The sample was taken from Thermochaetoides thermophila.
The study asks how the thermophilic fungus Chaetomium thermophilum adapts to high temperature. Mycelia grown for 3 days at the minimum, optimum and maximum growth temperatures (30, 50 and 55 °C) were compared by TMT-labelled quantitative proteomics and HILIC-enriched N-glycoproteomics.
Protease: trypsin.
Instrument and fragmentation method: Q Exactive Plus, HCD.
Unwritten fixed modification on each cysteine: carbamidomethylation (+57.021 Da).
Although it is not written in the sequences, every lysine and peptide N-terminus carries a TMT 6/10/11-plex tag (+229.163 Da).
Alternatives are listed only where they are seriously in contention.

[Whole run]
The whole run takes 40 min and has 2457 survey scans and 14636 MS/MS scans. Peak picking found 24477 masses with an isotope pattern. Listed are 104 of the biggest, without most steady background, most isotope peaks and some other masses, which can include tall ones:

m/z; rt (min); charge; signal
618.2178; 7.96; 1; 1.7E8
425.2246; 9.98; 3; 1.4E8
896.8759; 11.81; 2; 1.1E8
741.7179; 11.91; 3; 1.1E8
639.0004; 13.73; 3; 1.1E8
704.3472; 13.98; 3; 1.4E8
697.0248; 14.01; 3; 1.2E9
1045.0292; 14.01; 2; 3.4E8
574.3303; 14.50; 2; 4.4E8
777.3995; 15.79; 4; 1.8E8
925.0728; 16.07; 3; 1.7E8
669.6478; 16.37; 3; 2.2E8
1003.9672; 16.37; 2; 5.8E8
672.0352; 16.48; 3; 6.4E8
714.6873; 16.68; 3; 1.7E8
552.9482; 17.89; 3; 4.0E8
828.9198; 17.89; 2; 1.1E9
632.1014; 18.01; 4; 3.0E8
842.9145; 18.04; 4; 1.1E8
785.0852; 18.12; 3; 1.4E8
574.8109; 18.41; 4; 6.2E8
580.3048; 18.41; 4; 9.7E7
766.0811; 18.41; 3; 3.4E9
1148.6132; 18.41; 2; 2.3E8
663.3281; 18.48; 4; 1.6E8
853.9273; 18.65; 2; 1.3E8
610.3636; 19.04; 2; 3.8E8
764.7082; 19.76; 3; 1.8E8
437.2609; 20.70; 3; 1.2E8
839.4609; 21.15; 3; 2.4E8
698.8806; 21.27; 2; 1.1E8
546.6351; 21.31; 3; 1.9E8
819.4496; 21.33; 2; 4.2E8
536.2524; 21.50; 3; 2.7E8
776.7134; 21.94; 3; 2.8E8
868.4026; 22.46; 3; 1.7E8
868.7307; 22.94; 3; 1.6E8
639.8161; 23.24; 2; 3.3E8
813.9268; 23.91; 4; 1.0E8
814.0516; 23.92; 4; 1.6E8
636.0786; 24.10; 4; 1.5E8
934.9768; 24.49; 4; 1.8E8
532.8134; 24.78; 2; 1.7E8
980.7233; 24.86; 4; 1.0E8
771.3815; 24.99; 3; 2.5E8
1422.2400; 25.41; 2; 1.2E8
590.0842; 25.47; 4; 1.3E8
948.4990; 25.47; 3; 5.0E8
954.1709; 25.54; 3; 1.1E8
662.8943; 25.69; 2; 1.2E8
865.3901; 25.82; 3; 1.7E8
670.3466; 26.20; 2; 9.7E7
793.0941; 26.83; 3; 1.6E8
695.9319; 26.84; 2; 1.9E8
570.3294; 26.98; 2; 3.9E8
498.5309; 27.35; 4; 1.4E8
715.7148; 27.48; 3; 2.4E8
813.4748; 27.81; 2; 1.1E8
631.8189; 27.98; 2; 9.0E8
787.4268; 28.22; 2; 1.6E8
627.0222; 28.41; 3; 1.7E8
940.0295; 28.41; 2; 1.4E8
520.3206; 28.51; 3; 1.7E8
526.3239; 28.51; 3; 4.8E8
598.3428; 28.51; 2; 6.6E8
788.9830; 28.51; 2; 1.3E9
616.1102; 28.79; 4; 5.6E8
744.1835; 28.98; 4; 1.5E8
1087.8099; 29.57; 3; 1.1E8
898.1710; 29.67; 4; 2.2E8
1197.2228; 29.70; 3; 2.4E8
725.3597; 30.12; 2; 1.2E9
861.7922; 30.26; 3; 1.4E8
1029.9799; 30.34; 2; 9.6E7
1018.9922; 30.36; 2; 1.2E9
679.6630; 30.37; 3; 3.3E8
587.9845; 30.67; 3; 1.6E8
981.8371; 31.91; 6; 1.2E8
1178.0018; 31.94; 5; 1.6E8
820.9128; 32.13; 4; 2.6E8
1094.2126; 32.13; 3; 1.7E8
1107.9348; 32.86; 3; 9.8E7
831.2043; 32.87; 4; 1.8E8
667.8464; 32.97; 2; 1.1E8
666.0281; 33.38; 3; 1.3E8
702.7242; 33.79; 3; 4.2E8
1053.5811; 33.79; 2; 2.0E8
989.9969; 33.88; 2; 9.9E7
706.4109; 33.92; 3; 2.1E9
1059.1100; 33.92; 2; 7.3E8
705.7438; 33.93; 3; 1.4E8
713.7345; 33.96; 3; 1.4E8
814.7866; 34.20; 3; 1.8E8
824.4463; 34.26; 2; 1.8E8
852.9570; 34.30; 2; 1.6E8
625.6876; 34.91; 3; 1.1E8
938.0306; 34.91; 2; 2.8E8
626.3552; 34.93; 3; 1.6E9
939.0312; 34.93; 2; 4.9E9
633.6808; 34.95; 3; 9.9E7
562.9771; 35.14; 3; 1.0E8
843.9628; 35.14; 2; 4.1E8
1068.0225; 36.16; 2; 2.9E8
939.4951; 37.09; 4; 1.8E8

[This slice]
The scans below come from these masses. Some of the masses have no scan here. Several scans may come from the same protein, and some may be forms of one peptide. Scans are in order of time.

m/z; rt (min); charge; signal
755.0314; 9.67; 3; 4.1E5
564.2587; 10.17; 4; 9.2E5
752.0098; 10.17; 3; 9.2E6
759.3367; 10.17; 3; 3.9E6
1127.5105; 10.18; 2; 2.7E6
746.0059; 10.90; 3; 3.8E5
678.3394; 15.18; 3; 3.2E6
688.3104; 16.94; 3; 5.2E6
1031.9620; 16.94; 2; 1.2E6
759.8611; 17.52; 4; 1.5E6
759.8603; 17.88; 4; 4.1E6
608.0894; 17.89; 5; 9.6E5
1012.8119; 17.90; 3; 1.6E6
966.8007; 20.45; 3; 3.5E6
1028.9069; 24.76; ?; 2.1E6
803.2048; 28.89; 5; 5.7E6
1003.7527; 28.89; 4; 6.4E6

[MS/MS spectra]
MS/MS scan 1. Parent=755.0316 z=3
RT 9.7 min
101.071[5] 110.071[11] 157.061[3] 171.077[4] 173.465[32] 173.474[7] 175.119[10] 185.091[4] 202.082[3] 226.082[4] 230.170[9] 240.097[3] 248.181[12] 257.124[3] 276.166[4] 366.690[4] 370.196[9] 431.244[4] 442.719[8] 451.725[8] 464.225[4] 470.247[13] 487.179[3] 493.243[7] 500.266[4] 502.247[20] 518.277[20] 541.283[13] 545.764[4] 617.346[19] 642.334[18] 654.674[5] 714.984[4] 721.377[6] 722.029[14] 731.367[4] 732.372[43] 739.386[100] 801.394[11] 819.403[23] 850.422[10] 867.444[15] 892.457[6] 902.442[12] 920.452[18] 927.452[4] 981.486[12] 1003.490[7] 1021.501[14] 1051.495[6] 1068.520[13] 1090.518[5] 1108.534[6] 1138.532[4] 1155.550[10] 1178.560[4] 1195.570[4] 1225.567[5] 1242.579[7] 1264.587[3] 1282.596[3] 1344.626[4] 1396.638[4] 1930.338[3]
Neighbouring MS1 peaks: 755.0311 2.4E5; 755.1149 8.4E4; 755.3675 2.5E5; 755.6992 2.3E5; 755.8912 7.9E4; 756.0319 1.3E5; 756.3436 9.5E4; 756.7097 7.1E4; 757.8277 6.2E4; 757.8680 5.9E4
Fragment annotation: 175.12 y1 +R, 276.17 y2 +T, 470.25 y4 +GH, 541.28 y5 +A, 642.33 y6 +T, 739.39 y7 +P, 370.20 y7²⁺, 867.44 y8 +Q, 981.49 y9 +N, 1068.52 y10 +S, 1155.55 y11 +S, 1242.58 y12 +S, 431.24 b2 +NS, 518.28 b3 +S, 617.35 b4 +V, 732.37 b5 +D, 819.40 b6 +S, 920.45 b7 +T, 1021.50 b8 +T, 1108.53 b9 +S, 1195.57 b10 +S, 1282.60 b11 +S, 1396.64 b12 +N, 721.38 y7-H2O, 850.42 y8-NH3, 1051.50 y10-NH3, 1138.53 y11-NH3, 1225.57 y12-NH3, 500.27 b3-H2O, 801.39 b6-H2O, 902.44 b7-H2O, 1003.49 b8-H2O, 1090.52 b9-H2O, 1264.59 b11-H2O, 892.46 a7, 202.08 SN internal, 464.23 PTAGH internal, 101.07 imm. Q, 110.07 imm. H, 230.17 tag ion
Interpretation: NSSVDSTTSSSNQPTAGHTR
Certainty: almost certain
From: Uncharacterized protein (CTHT_0009220, G0S094, Chaetomium thermophilum)

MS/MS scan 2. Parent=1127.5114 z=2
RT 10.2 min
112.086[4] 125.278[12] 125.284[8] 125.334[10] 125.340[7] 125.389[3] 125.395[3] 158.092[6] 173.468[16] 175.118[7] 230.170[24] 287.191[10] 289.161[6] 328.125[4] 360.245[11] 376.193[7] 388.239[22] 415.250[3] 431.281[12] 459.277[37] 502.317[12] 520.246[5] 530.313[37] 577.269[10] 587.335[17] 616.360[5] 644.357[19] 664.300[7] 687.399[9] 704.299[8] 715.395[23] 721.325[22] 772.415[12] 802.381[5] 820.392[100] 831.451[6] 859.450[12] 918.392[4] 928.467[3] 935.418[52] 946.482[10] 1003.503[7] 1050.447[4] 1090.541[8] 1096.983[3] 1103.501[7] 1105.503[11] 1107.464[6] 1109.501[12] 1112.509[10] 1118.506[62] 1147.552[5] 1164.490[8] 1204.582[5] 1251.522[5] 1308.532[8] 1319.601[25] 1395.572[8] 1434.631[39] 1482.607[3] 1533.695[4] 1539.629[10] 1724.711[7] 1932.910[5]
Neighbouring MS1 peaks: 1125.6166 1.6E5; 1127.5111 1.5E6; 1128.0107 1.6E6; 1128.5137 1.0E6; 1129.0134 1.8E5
Fragment annotation: 175.12 y1 +R, 289.16 y3 +GG, 376.19 y4 +S, 520.25 y6 +GS, 577.27 y7 +G, 664.30 y8 +S, 721.33 y9 +G, 820.39 y10 +V, 935.42 y11 +D, 1050.45 y12 +D, 1107.46 y13 +G, 1164.49 y14 +G, 1251.52 y15 +S, 1308.53 y16 +G, 1395.57 y17 +S, 1482.61 y18 +S, 1539.63 y19 +G, 1724.71 y22 +GGA, 287.19 b1 +G, 388.24 b2 +T, 459.28 b3 +A, 530.31 b4 +A, 587.34 b5 +G, 644.36 b6 +G, 715.40 b7 +A, 772.42 b8 +G, 859.45 b9 +S, 946.48 b10 +S, 1003.50 b11 +G, 1090.54 b12 +S, 1147.55 b13 +G, 1204.58 b14 +G, 1319.60 b15 +D, 1434.63 b16 +D, 1533.70 b17 +V, 158.09 y1-NH3, 704.30 y9-NH3, 802.38 y10-H2O, 918.39 y11-NH3, 928.47 b10-H2O, 360.25 a2, 431.28 a3, 502.32 a4, 616.36 a6, 687.40 a7, 831.45 a9, 1118.51 precursor-H2O²⁺, 112.09 imm. R-NH3, 230.17 tag ion
Interpretation: GTAAGGAGSSGSGGDDVGSGGSSGGR
Certainty: almost certain
From: Lon protease homolog, mitochondrial (PIM1, G0S8D7, Chaetomium thermophilum)

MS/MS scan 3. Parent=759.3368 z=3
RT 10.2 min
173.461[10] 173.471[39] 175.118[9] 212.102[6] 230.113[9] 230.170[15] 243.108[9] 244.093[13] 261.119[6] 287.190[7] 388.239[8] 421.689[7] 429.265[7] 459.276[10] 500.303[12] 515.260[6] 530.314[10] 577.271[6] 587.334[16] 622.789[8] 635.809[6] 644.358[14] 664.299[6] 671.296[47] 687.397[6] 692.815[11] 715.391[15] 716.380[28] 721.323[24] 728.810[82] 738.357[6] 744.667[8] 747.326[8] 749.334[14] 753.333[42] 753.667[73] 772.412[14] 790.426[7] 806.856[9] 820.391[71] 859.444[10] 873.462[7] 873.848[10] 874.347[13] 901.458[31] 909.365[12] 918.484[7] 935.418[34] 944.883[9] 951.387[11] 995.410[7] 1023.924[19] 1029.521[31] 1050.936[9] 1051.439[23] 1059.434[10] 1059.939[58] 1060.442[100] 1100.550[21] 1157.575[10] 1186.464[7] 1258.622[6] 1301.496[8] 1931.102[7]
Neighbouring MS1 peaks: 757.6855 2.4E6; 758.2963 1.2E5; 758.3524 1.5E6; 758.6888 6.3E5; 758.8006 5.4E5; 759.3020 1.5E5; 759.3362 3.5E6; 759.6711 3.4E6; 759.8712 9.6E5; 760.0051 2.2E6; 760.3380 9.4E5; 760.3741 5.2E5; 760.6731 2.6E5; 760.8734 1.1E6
Relative to scan 2, this peptide measures about 21.98 Da heavier. Recurring here: that scan's b8, b9, y1, y7, y8, y9, y10 and y11. Shifted by that mass: scan 2's y14 to 1186.46.
Fragment annotation: 175.12 y1 +R, 577.27 y7, 664.30 y8 +S, 721.32 y9 +G, 820.39 y10 +V, 935.42 y11 +D, 1186.46 y14 +GGD(+21.98), 873.85 y22²⁺, 909.37 y23²⁺ +A, 944.88 y24²⁺ +A, 995.41 y25²⁺ +T, 287.19 b1 +G, 388.24 b2 +T, 459.28 b3 +A, 530.31 b4 +A, 587.33 b5 +G, 644.36 b6 +G, 715.39 b7 +A, 772.41 b8 +G, 859.44 b9 +S, 687.40 a7, 753.33 precursor-H2O³⁺, 753.67 precursor-NH3³⁺, 243.11 GGAG internal, 230.17 tag ion, 874.35 y22²⁺ M+1
Interpretation: GTAAGGAGSSGSGGDDVGSGGSSGGR with a sodium ion in place of a proton (+21.982 Da) (unlocalised)
Certainty: highly likely
From: Lon protease homolog, mitochondrial (PIM1, G0S8D7, Chaetomium thermophilum)

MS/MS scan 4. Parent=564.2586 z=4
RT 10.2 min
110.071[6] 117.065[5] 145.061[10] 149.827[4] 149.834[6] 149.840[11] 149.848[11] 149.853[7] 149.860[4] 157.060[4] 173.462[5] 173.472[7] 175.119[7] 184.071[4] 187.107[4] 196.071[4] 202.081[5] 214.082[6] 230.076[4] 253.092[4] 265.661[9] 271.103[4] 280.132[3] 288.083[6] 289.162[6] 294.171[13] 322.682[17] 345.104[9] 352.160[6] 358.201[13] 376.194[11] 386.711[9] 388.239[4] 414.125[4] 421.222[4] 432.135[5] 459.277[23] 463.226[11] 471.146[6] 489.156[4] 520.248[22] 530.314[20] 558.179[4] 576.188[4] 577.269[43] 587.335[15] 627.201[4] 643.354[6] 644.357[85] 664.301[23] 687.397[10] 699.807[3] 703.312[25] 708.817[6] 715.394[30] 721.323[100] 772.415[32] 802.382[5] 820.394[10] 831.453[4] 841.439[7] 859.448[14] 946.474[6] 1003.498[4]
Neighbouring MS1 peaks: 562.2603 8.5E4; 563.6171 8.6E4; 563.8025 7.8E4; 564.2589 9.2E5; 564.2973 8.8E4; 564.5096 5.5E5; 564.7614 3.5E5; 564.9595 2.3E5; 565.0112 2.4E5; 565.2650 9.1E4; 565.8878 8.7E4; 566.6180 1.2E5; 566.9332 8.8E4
The same neutral mass as scan 2, at another charge and at about the same time. Shared peaks include that scan's y1, y3, y4, y6, y7, y8, y9 and y10.
Fragment annotation: 175.12 y1 +R, 289.16 y3 +GG, 376.19 y4 +S, 463.23 y5 +S, 520.25 y6 +G, 577.27 y7 +G, 664.30 y8 +S, 721.32 y9 +G, 820.39 y10 +V, 388.24 b2 +GT, 459.28 b3 +A, 530.31 b4 +A, 587.34 b5 +G, 644.36 b6 +G, 715.39 b7 +A, 772.42 b8 +G, 859.45 b9 +S, 946.47 b10 +S, 1003.50 b11 +G, 280.13 y7-H2O²⁺, 703.31 y9-H2O, 352.16 y9-H2O²⁺, 802.38 y10-H2O, 841.44 b9-H2O, 687.40 a7, 831.45 a9, 117.07 GS-CO internal, 145.06 GS internal, 184.07 GSG-H2O internal, 202.08 GSG internal, 230.08 GGD internal, 288.08 GDD internal, 345.10 GGDD internal
Interpretation: GTAAGGAGSSGSGGDDVGSGGSSGGR
Certainty: almost certain
From: Lon protease homolog, mitochondrial (PIM1, G0S8D7, Chaetomium thermophilum)

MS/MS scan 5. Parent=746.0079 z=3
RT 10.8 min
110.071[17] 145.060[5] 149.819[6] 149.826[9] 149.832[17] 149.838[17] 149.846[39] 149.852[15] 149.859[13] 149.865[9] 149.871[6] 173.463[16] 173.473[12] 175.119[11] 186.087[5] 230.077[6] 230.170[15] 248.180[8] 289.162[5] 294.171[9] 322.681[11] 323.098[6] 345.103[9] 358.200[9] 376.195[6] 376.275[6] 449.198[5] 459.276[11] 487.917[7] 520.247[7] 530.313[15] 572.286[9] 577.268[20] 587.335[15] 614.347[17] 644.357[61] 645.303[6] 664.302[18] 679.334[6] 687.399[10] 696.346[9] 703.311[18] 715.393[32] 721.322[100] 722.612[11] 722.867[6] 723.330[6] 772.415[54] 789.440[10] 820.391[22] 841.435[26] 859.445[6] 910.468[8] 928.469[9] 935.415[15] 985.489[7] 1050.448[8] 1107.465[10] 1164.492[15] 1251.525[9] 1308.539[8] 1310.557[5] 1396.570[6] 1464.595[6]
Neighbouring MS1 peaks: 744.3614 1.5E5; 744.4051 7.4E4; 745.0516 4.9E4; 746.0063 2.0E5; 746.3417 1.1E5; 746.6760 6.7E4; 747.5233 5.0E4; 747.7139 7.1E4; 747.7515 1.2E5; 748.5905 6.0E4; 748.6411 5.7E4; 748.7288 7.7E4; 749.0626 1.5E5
Relative to scan 4, this peptide measures about 18.00 Da lighter. Shared peaks include that scan's y1, y3, y4, y6, y7, y8, y9 and y10. Moved by the same mass: scan 4's b10 to 928.47, b11 to 985.49.
Fragment annotation: 175.12 y1 +R, 289.16 y3 +GG, 376.20 y4 +S, 520.25 y6 +GS, 577.27 y7 +G, 664.30 y8 +S, 721.32 y9 +G, 820.39 y10 +V, 935.42 y11 +D, 1050.45 y12 +D, 1107.47 y13 +G, 1164.49 y14 +G, 1251.53 y15 +S, 1308.54 y16 +G, 1464.60 y18 +SS(-18.01), 459.28 b3 +GTA, 530.31 b4 +A, 587.34 b5 +G, 644.36 b6 +G, 715.39 b7 +A, 772.42 b8 +G, 859.45 b9 +S, 928.47 b10 +S(-18.01), 985.49 b11 +G, 703.31 y9-H2O, 841.44 b9-H2O, 687.40 a7, 145.06 GS internal, 186.09 AGG internal, 230.08 GGD internal, 345.10 GGDD internal, 230.17 tag ion
Interpretation: GTAAGGAGSS(-18.01)GSGGDDVGSGGSSGGR
Certainty: more likely than not
Could also be: GTAAGGAGS(-18.01)SGSGGDDVGSGGSSGGR [less likely]
The site of the modification is ambiguous.
From: Lon protease homolog, mitochondrial (PIM1, G0S8D7, Chaetomium thermophilum)

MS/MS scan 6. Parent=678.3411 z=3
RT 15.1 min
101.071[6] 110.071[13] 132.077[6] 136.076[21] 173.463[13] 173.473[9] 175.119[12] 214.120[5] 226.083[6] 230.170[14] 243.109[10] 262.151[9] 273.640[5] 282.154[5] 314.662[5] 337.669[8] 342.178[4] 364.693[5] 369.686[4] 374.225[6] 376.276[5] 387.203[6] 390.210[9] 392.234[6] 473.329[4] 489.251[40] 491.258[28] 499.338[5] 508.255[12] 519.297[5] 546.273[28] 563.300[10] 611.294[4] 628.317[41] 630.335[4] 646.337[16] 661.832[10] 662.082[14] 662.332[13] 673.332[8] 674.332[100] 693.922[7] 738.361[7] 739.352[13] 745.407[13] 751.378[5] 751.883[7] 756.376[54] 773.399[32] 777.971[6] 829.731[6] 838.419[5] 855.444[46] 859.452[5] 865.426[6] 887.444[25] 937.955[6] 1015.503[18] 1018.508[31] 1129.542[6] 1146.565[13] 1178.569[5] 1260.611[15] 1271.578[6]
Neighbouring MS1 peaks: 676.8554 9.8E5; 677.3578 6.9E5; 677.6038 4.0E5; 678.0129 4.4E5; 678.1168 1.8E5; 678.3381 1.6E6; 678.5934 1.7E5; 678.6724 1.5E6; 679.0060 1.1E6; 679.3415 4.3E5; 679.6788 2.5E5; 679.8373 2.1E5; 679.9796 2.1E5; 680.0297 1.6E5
Fragment annotation: 175.12 y1 +R, 262.15 y2 +S, 390.21 y3 +Q, 491.26 y4 +T, 628.32 y5 +H, 314.66 y5²⁺, 756.38 y6 +Q, 855.44 y7 +V, 1018.51 y8 +Y, 1146.57 y9 +Q, 1260.61 y10 +N, 374.23 b2 +GS, 489.25 b3 +N(+0.98), 546.27 b4 +G, 674.33 b5 +Q, 773.40 b6 +V, 887.44 b7 +N, 1015.50 b8 +Q, 1178.57 b9 +Y, 611.29 y5-NH3, 738.36 y6-H2O, 739.35 y6-NH3, 369.69 y6-H2O²⁺, 838.42 y7-NH3, 1129.54 y9-NH3, 646.34 a5, 745.41 a6, 859.45 a7, 214.12 VN internal, 243.11 NQ internal, 342.18 QVN internal, 101.07 imm. Q, 110.07 imm. H, 136.08 imm. Y, 230.17 tag ion
Interpretation: GSN(+0.98)GQVNQYVQHTQSR
Certainty: almost certain
From: LisH domain-containing protein (CTHT_0047260, G0S9V0, Chaetomium thermophilum)

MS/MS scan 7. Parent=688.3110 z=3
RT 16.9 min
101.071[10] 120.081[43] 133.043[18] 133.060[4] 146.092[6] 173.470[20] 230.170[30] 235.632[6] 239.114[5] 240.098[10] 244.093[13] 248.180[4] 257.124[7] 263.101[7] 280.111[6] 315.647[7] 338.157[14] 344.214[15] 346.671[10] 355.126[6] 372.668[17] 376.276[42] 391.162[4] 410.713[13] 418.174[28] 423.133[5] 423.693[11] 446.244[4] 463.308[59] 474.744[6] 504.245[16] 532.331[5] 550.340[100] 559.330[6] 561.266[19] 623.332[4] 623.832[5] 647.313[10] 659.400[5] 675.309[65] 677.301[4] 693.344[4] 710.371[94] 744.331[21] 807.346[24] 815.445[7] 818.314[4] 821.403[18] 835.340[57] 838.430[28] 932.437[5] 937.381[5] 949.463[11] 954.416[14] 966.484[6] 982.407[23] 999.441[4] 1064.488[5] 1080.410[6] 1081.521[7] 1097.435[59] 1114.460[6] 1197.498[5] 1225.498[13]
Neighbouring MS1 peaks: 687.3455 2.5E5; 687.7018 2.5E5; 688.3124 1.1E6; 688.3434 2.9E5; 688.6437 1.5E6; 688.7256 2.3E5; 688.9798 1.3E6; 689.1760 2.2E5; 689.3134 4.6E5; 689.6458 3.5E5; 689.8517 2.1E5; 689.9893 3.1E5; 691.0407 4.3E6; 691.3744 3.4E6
Fragment annotation: 376.28 y1 +K, 463.31 y2 +S, 550.34 y3 +S, 710.37 y4 +C, 838.43 y5 +Q, 966.48 y6 +Q, 1081.52 y7 +D, 344.21 b1 +N, 504.25 b2 +C, 561.27 b3 +G, 675.31 b4 +N, 835.34 b5 +C, 982.41 b6 +F, 1097.44 b7 +D, 1225.50 b8 +Q, 532.33 y3-H2O, 693.34 y4-NH3, 821.40 y5-NH3, 410.71 y5-H2O²⁺, 949.46 y6-NH3, 474.74 y6-H2O²⁺, 1064.49 y7-NH3, 818.31 b5-NH3, 1080.41 b7-NH3, 647.31 a4, 807.35 a5, 954.42 a6, 1197.50 a8, 244.09 DQ internal, 257.12 QQ internal, 263.10 FD internal, 391.16 FDQ internal, 423.13 CFD internal, 101.07 imm. Q, 120.08 imm. F, 133.04 imm. C(cam), 230.17 tag ion
Interpretation: NCGNCFDQQCSSK
Certainty: almost certain
From: Vacuolar protein sorting-associated protein 27 (CTHT_0044300, G0S926, Chaetomium thermophilum)

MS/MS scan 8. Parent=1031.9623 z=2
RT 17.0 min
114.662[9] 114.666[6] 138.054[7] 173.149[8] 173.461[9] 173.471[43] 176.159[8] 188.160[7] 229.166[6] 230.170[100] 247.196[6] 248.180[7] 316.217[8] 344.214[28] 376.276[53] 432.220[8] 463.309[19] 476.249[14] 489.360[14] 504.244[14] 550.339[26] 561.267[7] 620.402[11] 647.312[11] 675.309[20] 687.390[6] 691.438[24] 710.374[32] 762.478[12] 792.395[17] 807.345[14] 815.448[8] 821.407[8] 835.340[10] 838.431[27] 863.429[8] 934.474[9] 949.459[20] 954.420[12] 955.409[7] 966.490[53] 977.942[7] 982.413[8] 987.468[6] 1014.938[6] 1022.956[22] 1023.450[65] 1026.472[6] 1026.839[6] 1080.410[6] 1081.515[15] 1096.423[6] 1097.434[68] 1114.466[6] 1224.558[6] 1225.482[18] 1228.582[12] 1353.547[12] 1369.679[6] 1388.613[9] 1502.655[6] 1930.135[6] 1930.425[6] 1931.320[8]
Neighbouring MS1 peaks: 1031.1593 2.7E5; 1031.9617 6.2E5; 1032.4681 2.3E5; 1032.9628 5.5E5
Same neutral mass as scan 7, in a different charge state and at about the same time. The peaks in common include scan 7's b8, y1, y2, y3, y4, y5, y6 and y7.
Fragment annotation: 376.28 y1 +K, 463.31 y2 +S, 550.34 y3 +S, 710.37 y4 +C, 838.43 y5 +Q, 966.49 y6 +Q, 1081.52 y7 +D, 1228.58 y8 +F, 1388.61 y9 +C, 1502.66 y10 +N, 344.21 b1 +N, 504.24 b2 +C, 561.27 b3 +G, 675.31 b4 +N, 835.34 b5 +C, 982.41 b6 +F, 1097.43 b7 +D, 1225.48 b8 +Q, 1353.55 b9 +Q, 821.41 y5-NH3, 949.46 y6-NH3, 1080.41 b7-NH3, 316.22 a1, 476.25 a2, 647.31 a4, 807.35 a5, 954.42 a6, 1022.96 precursor-H2O²⁺, 1023.45 precursor-NH3²⁺, 230.17 tag ion
Interpretation: NCGNCFDQQCSSK
Certainty: almost certain
From: Vacuolar protein sorting-associated protein 27 (CTHT_0044300, G0S926, Chaetomium thermophilum)

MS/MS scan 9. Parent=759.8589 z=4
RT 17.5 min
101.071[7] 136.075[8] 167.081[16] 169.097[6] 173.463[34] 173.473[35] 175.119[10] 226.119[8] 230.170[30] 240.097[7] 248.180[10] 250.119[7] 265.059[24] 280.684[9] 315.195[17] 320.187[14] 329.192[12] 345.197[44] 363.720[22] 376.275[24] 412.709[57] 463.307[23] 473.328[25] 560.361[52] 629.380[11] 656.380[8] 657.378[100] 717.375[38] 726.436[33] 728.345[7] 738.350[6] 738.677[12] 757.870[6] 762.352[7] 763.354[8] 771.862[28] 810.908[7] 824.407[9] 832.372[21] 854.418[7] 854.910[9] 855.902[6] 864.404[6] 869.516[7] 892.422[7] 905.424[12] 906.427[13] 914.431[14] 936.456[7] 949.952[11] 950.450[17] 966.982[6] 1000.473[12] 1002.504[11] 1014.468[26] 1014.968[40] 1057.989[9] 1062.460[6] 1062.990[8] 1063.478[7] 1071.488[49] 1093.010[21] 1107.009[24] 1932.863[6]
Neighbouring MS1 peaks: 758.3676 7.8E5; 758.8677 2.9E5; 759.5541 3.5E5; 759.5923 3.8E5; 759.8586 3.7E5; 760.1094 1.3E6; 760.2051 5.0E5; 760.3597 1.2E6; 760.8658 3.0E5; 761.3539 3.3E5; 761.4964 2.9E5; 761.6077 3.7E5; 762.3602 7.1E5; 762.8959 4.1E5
Fragment annotation: 376.28 y1 +K, 463.31 y2 +S, 560.36 y3 +P, 280.68 y3²⁺, 824.41 y5 +PS(+79.97), 412.71 y5²⁺, 345.20 b1 +D, 832.37 b6, 728.35 b12²⁺, 771.86 b13²⁺ +S, 914.43 b16²⁺ +PST, 949.95 b17²⁺ +A, 1014.47 b18²⁺ +E, 1071.49 b19²⁺ +N, 1107.01 b20²⁺ +A, 629.38 y4-H3PO4, 315.20 y4-H3PO4²⁺, 726.44 y5-H3PO4, 363.72 y5-H3PO4²⁺, 763.35 b13-NH3²⁺, 905.42 b16-H2O²⁺, 169.10 PA internal, 265.06 PS(+79.97) internal, 101.07 imm. Q, 230.17 tag ion, 950.45 b17²⁺ M+1, 1014.97 b18²⁺ M+1
Interpretation: DPSGMDGNQRPASPSTAENAPS(+79.97)PSK
Certainty: almost certain
From: LisH domain-containing protein (CTHT_0047260, G0S9V0, Chaetomium thermophilum)

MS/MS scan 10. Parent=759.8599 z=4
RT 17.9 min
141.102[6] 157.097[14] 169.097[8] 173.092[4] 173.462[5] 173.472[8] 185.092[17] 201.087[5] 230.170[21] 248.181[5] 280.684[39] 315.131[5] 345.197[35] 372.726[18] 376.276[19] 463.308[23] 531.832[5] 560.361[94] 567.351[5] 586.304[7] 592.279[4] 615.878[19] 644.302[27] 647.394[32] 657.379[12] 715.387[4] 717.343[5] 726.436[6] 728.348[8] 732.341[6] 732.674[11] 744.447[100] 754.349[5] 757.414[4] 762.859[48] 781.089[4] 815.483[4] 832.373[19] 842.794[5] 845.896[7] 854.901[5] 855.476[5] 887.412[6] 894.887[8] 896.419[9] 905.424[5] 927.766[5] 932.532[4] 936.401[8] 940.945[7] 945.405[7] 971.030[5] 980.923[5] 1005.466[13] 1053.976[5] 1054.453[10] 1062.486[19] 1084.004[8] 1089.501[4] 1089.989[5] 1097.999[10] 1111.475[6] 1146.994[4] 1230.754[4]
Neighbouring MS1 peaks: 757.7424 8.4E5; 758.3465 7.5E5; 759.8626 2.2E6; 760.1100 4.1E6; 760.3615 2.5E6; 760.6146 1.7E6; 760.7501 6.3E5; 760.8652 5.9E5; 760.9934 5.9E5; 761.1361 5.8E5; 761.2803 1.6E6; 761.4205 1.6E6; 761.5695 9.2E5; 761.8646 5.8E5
The same precursor as scan 9 and at about the same time. A modification may sit on another residue here, which would move the fragments between the two sites. The peaks in common include scan 9's b1, b6, b12²⁺, y1, y2, y3 and y3²⁺.
Fragment annotation: 376.28 y1 +K, 463.31 y2 +S, 560.36 y3 +P, 280.68 y3²⁺, 647.39 y4 +S, 744.45 y5 +P, 372.73 y5²⁺, 815.48 y6 +A, 345.20 b1 +D, 586.30 b4 +PSG, 717.34 b5 +M, 832.37 b6 +D, 644.30 b10²⁺, 728.35 b12²⁺ +PA, 1054.45 b18²⁺, 1111.48 b19²⁺ +N, 1146.99 b20²⁺ +A, 726.44 y5-H2O, 762.86 b13-H3PO4²⁺, 854.90 b15-H3PO4²⁺, 894.89 b15-H2O²⁺, 905.42 b16-H3PO4²⁺, 945.41 b16-H2O²⁺, 940.95 b17-H3PO4²⁺, 980.92 b17-H2O²⁺, 1005.47 b18-H3PO4²⁺, 1062.49 b19-H3PO4²⁺, 1098.00 b20-H3PO4²⁺, 141.10 PA-CO internal, 157.10 PS-CO internal, 169.10 PA internal, 173.09 TA internal, 185.09 PS internal, 201.09 AE internal, 315.13 AEN internal, 230.17 tag ion
Interpretation: DPSGMDGNQRPAS(+79.97)PSTAENAPSPSK
Certainty: almost certain
From: LisH domain-containing protein (CTHT_0047260, G0S9V0, Chaetomium thermophilum)

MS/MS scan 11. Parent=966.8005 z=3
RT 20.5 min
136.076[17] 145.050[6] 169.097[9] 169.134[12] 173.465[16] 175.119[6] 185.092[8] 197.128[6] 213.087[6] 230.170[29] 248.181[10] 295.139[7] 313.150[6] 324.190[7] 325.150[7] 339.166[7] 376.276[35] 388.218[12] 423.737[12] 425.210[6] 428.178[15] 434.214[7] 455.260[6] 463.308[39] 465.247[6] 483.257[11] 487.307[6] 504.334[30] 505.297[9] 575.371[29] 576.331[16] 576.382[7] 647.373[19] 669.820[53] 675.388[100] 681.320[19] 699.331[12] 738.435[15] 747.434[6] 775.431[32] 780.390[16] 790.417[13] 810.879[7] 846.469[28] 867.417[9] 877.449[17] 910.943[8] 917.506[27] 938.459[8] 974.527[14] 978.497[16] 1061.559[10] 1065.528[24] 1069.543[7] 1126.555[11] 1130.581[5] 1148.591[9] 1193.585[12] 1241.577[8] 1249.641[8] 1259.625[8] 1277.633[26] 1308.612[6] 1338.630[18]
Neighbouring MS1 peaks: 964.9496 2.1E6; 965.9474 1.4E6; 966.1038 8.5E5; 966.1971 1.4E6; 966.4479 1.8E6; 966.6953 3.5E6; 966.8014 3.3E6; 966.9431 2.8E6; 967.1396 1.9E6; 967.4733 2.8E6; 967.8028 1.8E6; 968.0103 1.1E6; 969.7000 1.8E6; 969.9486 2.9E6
Fragment annotation: 376.28 y1 +K, 463.31 y2 +S, 675.39 y4 +PD, 790.42 y5 +D, 877.45 y6 +S, 978.50 y7 +T, 1065.53 y8 +S, 1193.59 y10 +GA, 1308.61 y11 +D, 810.88 y14²⁺ +PSQ, 505.30 b2 +FQ, 576.33 b3 +A, 647.37 b4 +A, 775.43 b5 +Q, 846.47 b6 +A, 917.51 b7 +A, 974.53 b8 +G, 1061.56 b9 +S, 1148.59 b10 +S, 1277.63 b11 +E, 1130.58 b10-H2O, 1259.63 b11-H2O, 747.43 a5, 1249.64 a11, 185.09 PS internal, 213.09 DP internal, 295.14 PSQ-H2O internal, 313.15 PSQ internal, 428.18 PSQD internal, 230.17 tag ion
Interpretation: FQAAQAAGSSEPSQDGASTSDPDSK selected as M+1
Certainty: almost certain
From: mRNA cap guanine-N(7) methyltransferase (CTHT_0044000, G0S8Z6, Chaetomium thermophilum)

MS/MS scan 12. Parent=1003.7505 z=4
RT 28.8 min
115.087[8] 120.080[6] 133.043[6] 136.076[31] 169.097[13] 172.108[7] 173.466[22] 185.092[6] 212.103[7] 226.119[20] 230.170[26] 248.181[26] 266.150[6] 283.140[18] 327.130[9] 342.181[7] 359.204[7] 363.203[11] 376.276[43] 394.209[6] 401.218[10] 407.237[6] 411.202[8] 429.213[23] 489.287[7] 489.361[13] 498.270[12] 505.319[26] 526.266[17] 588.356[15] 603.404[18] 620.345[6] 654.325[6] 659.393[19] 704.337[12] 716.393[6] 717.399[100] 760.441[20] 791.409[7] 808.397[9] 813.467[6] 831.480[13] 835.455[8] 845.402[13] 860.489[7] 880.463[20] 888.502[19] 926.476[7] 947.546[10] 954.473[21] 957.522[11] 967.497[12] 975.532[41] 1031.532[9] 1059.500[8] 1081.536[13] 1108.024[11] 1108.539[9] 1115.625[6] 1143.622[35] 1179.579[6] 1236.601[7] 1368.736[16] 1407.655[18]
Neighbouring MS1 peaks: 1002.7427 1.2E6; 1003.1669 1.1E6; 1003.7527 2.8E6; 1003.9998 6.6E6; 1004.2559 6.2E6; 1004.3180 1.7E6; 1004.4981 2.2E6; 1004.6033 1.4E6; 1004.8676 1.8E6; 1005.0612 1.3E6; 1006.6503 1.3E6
Fragment annotation: 376.28 y1 +K, 505.32 y2 +E, 620.35 y3 +D, 717.40 y4 +P, 359.20 y4²⁺, 880.46 y5 +Y, 967.50 y6 +S, 1081.54 y7 +N, 1407.66 y10 +PND, 704.34 y10²⁺, 845.40 y13²⁺ +PGQ, 1059.50 y17²⁺, 1108.02 y18²⁺ +P, 489.29 b3 +TAS, 588.36 b4 +V, 659.39 b5 +A, 760.44 b6 +T, 831.48 b7 +A, 888.50 b8 +G, 975.53 b9 +S, 1143.62 b11 +PA, 1368.74 b13 +PQ, 813.47 b7-H2O, 957.52 b9-H2O, 1115.63 a11, 169.10 PA internal, 185.09 SP internal, 212.10 PN internal, 226.12 PQ internal, 266.15 PAP internal, 283.14 PGQ internal, 327.13 PND internal, 342.18 PPF internal, 363.20 PPPA internal, 394.21 PAPQ internal, 429.21 PPFS internal, 526.27 PPFSP internal, 654.33 PQPPFS internal, 120.08 imm. F, 136.08 imm. Y, 230.17 tag ion
Interpretation: TASVATAGSPAPQPPFSPPPAYPGQPNDNSYPDEK selected as M+1
Certainty: almost certain
From: Altered inheritance of mitochondria protein 24, mitochondrial (CTHT_0051310, G0SDC7, Chaetomium thermophilum)

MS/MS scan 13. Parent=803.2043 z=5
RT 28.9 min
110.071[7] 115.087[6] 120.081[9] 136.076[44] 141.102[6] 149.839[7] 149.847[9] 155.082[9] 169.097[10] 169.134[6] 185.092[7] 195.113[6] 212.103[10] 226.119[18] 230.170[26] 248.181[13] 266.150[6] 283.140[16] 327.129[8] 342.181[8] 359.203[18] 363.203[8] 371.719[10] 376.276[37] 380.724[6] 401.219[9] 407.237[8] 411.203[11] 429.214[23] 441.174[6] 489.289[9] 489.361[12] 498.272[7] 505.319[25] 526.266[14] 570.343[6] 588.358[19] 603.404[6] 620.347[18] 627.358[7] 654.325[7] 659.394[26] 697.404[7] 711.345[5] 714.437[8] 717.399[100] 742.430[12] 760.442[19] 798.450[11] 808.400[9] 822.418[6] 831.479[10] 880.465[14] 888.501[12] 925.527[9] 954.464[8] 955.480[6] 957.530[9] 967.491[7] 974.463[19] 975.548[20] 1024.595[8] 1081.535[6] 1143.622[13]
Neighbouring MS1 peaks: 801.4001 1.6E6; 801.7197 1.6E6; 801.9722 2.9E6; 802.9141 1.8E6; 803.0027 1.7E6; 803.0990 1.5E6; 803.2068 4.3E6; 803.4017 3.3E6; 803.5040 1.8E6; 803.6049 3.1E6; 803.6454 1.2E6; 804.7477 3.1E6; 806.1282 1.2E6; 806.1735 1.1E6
Fragment annotation: 376.28 y1 +K, 505.32 y2 +E, 620.35 y3 +D, 717.40 y4 +P, 359.20 y4²⁺, 880.47 y5 +Y, 967.49 y6 +S, 1081.54 y7 +N, 489.29 b3 +TAS, 588.36 b4 +V, 659.39 b5 +A, 760.44 b6 +T, 831.48 b7 +A, 888.50 b8 +G, 1143.62 b11 +SPA, 570.34 b4-H2O, 742.43 b6-H2O, 957.53 b9-H2O, 141.10 PA-CO internal, 155.08 PG internal, 169.10 PA internal, 185.09 SP internal, 195.11 PP internal, 212.10 PN internal, 226.12 PQ internal, 266.15 PAP internal, 283.14 PGQ internal, 327.13 PND internal, 342.18 PPF internal, 363.20 PPPA internal, 429.21 PPFS internal, 441.17 PNDN internal, 526.27 PPFSP internal, 654.33 PQPPFS internal, 120.08 imm. F, 136.08 imm. Y, 230.17 tag ion
Interpretation: TASVATAGSPAPQPPFSPPPAYPGQPNDNSYPDEK selected as M+1
Certainty: more likely than not
Could also be: TASVATAGSPAPQPPFSPPPAYPGQPN(+0.98)DNSYPDEK [less likely]
Deamidation and a 13C precursor both add about 1 Da.
From: Altered inheritance of mitochondria protein 24, mitochondrial (CTHT_0051310, G0SDC7, Chaetomium thermophilum)

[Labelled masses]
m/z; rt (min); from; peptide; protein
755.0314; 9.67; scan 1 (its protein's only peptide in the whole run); NSSVDSTTSSSNQPTAGHTR; Uncharacterized protein (G0S094) (rests on one peptide)
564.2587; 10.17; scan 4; GTAAGGAGSSGSGGDDVGSGGSSGGR; PIM1
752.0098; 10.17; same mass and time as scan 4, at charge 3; GTAAGGAGSSGSGGDDVGSGGSSGGR; PIM1
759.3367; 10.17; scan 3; GTAAGGAGSSGSGGDDVGSGGSSGGR, carrying a sodium ion in place of a proton (+21.982 Da) at an undetermined site; PIM1
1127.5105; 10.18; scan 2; GTAAGGAGSSGSGGDDVGSGGSSGGR; PIM1
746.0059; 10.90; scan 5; GTAAGGAGSS(-18.01)GSGGDDVGSGGSSGGR (site uncertain); PIM1
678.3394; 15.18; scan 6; GSN(+0.98)GQVNQYVQHTQSR; LisH domain-containing protein (G0S9V0)
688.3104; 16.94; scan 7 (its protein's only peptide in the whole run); NCGNCFDQQCSSK; Vacuolar protein sorting-associated protein 27 (G0S926) (rests on one peptide)
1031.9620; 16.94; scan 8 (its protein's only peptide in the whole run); NCGNCFDQQCSSK; Vacuolar protein sorting-associated protein 27 (G0S926) (rests on one peptide)
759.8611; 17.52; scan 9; DPSGMDGNQRPASPSTAENAPS(+79.97)PSK; LisH domain-containing protein (G0S9V0)
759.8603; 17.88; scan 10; DPSGMDGNQRPAS(+79.97)PSTAENAPSPSK; LisH domain-containing protein (G0S9V0)
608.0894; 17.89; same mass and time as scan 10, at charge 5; DPSGMDGNQRPAS(+79.97)PSTAENAPSPSK; LisH domain-containing protein (G0S9V0)
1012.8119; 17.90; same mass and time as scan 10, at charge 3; DPSGMDGNQRPAS(+79.97)PSTAENAPSPSK; LisH domain-containing protein (G0S9V0)
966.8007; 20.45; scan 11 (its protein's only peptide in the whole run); FQAAQAAGSSEPSQDGASTSDPDSK selected as M+1; mRNA cap guanine-N(7) methyltransferase (G0S8Z6) (rests on one peptide)
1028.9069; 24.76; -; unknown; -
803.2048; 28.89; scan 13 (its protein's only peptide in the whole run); TASVATAGSPAPQPPFSPPPAYPGQPNDNSYPDEK selected as M+1 (uncertain); Altered inheritance of mitochondria protein 24, mitochondrial (G0SDC7) (rests on one peptide)
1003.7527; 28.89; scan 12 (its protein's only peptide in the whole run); TASVATAGSPAPQPPFSPPPAYPGQPNDNSYPDEK selected as M+1; Altered inheritance of mitochondria protein 24, mitochondrial (G0SDC7) (rests on one peptide)

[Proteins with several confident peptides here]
- Scans 6, 9 and 10: 2 peptides of LisH domain-containing protein (CTHT_0047260, G0S9V0, Chaetomium thermophilum). These scans cover residues 159-174 and 246-270 of its 849 residues.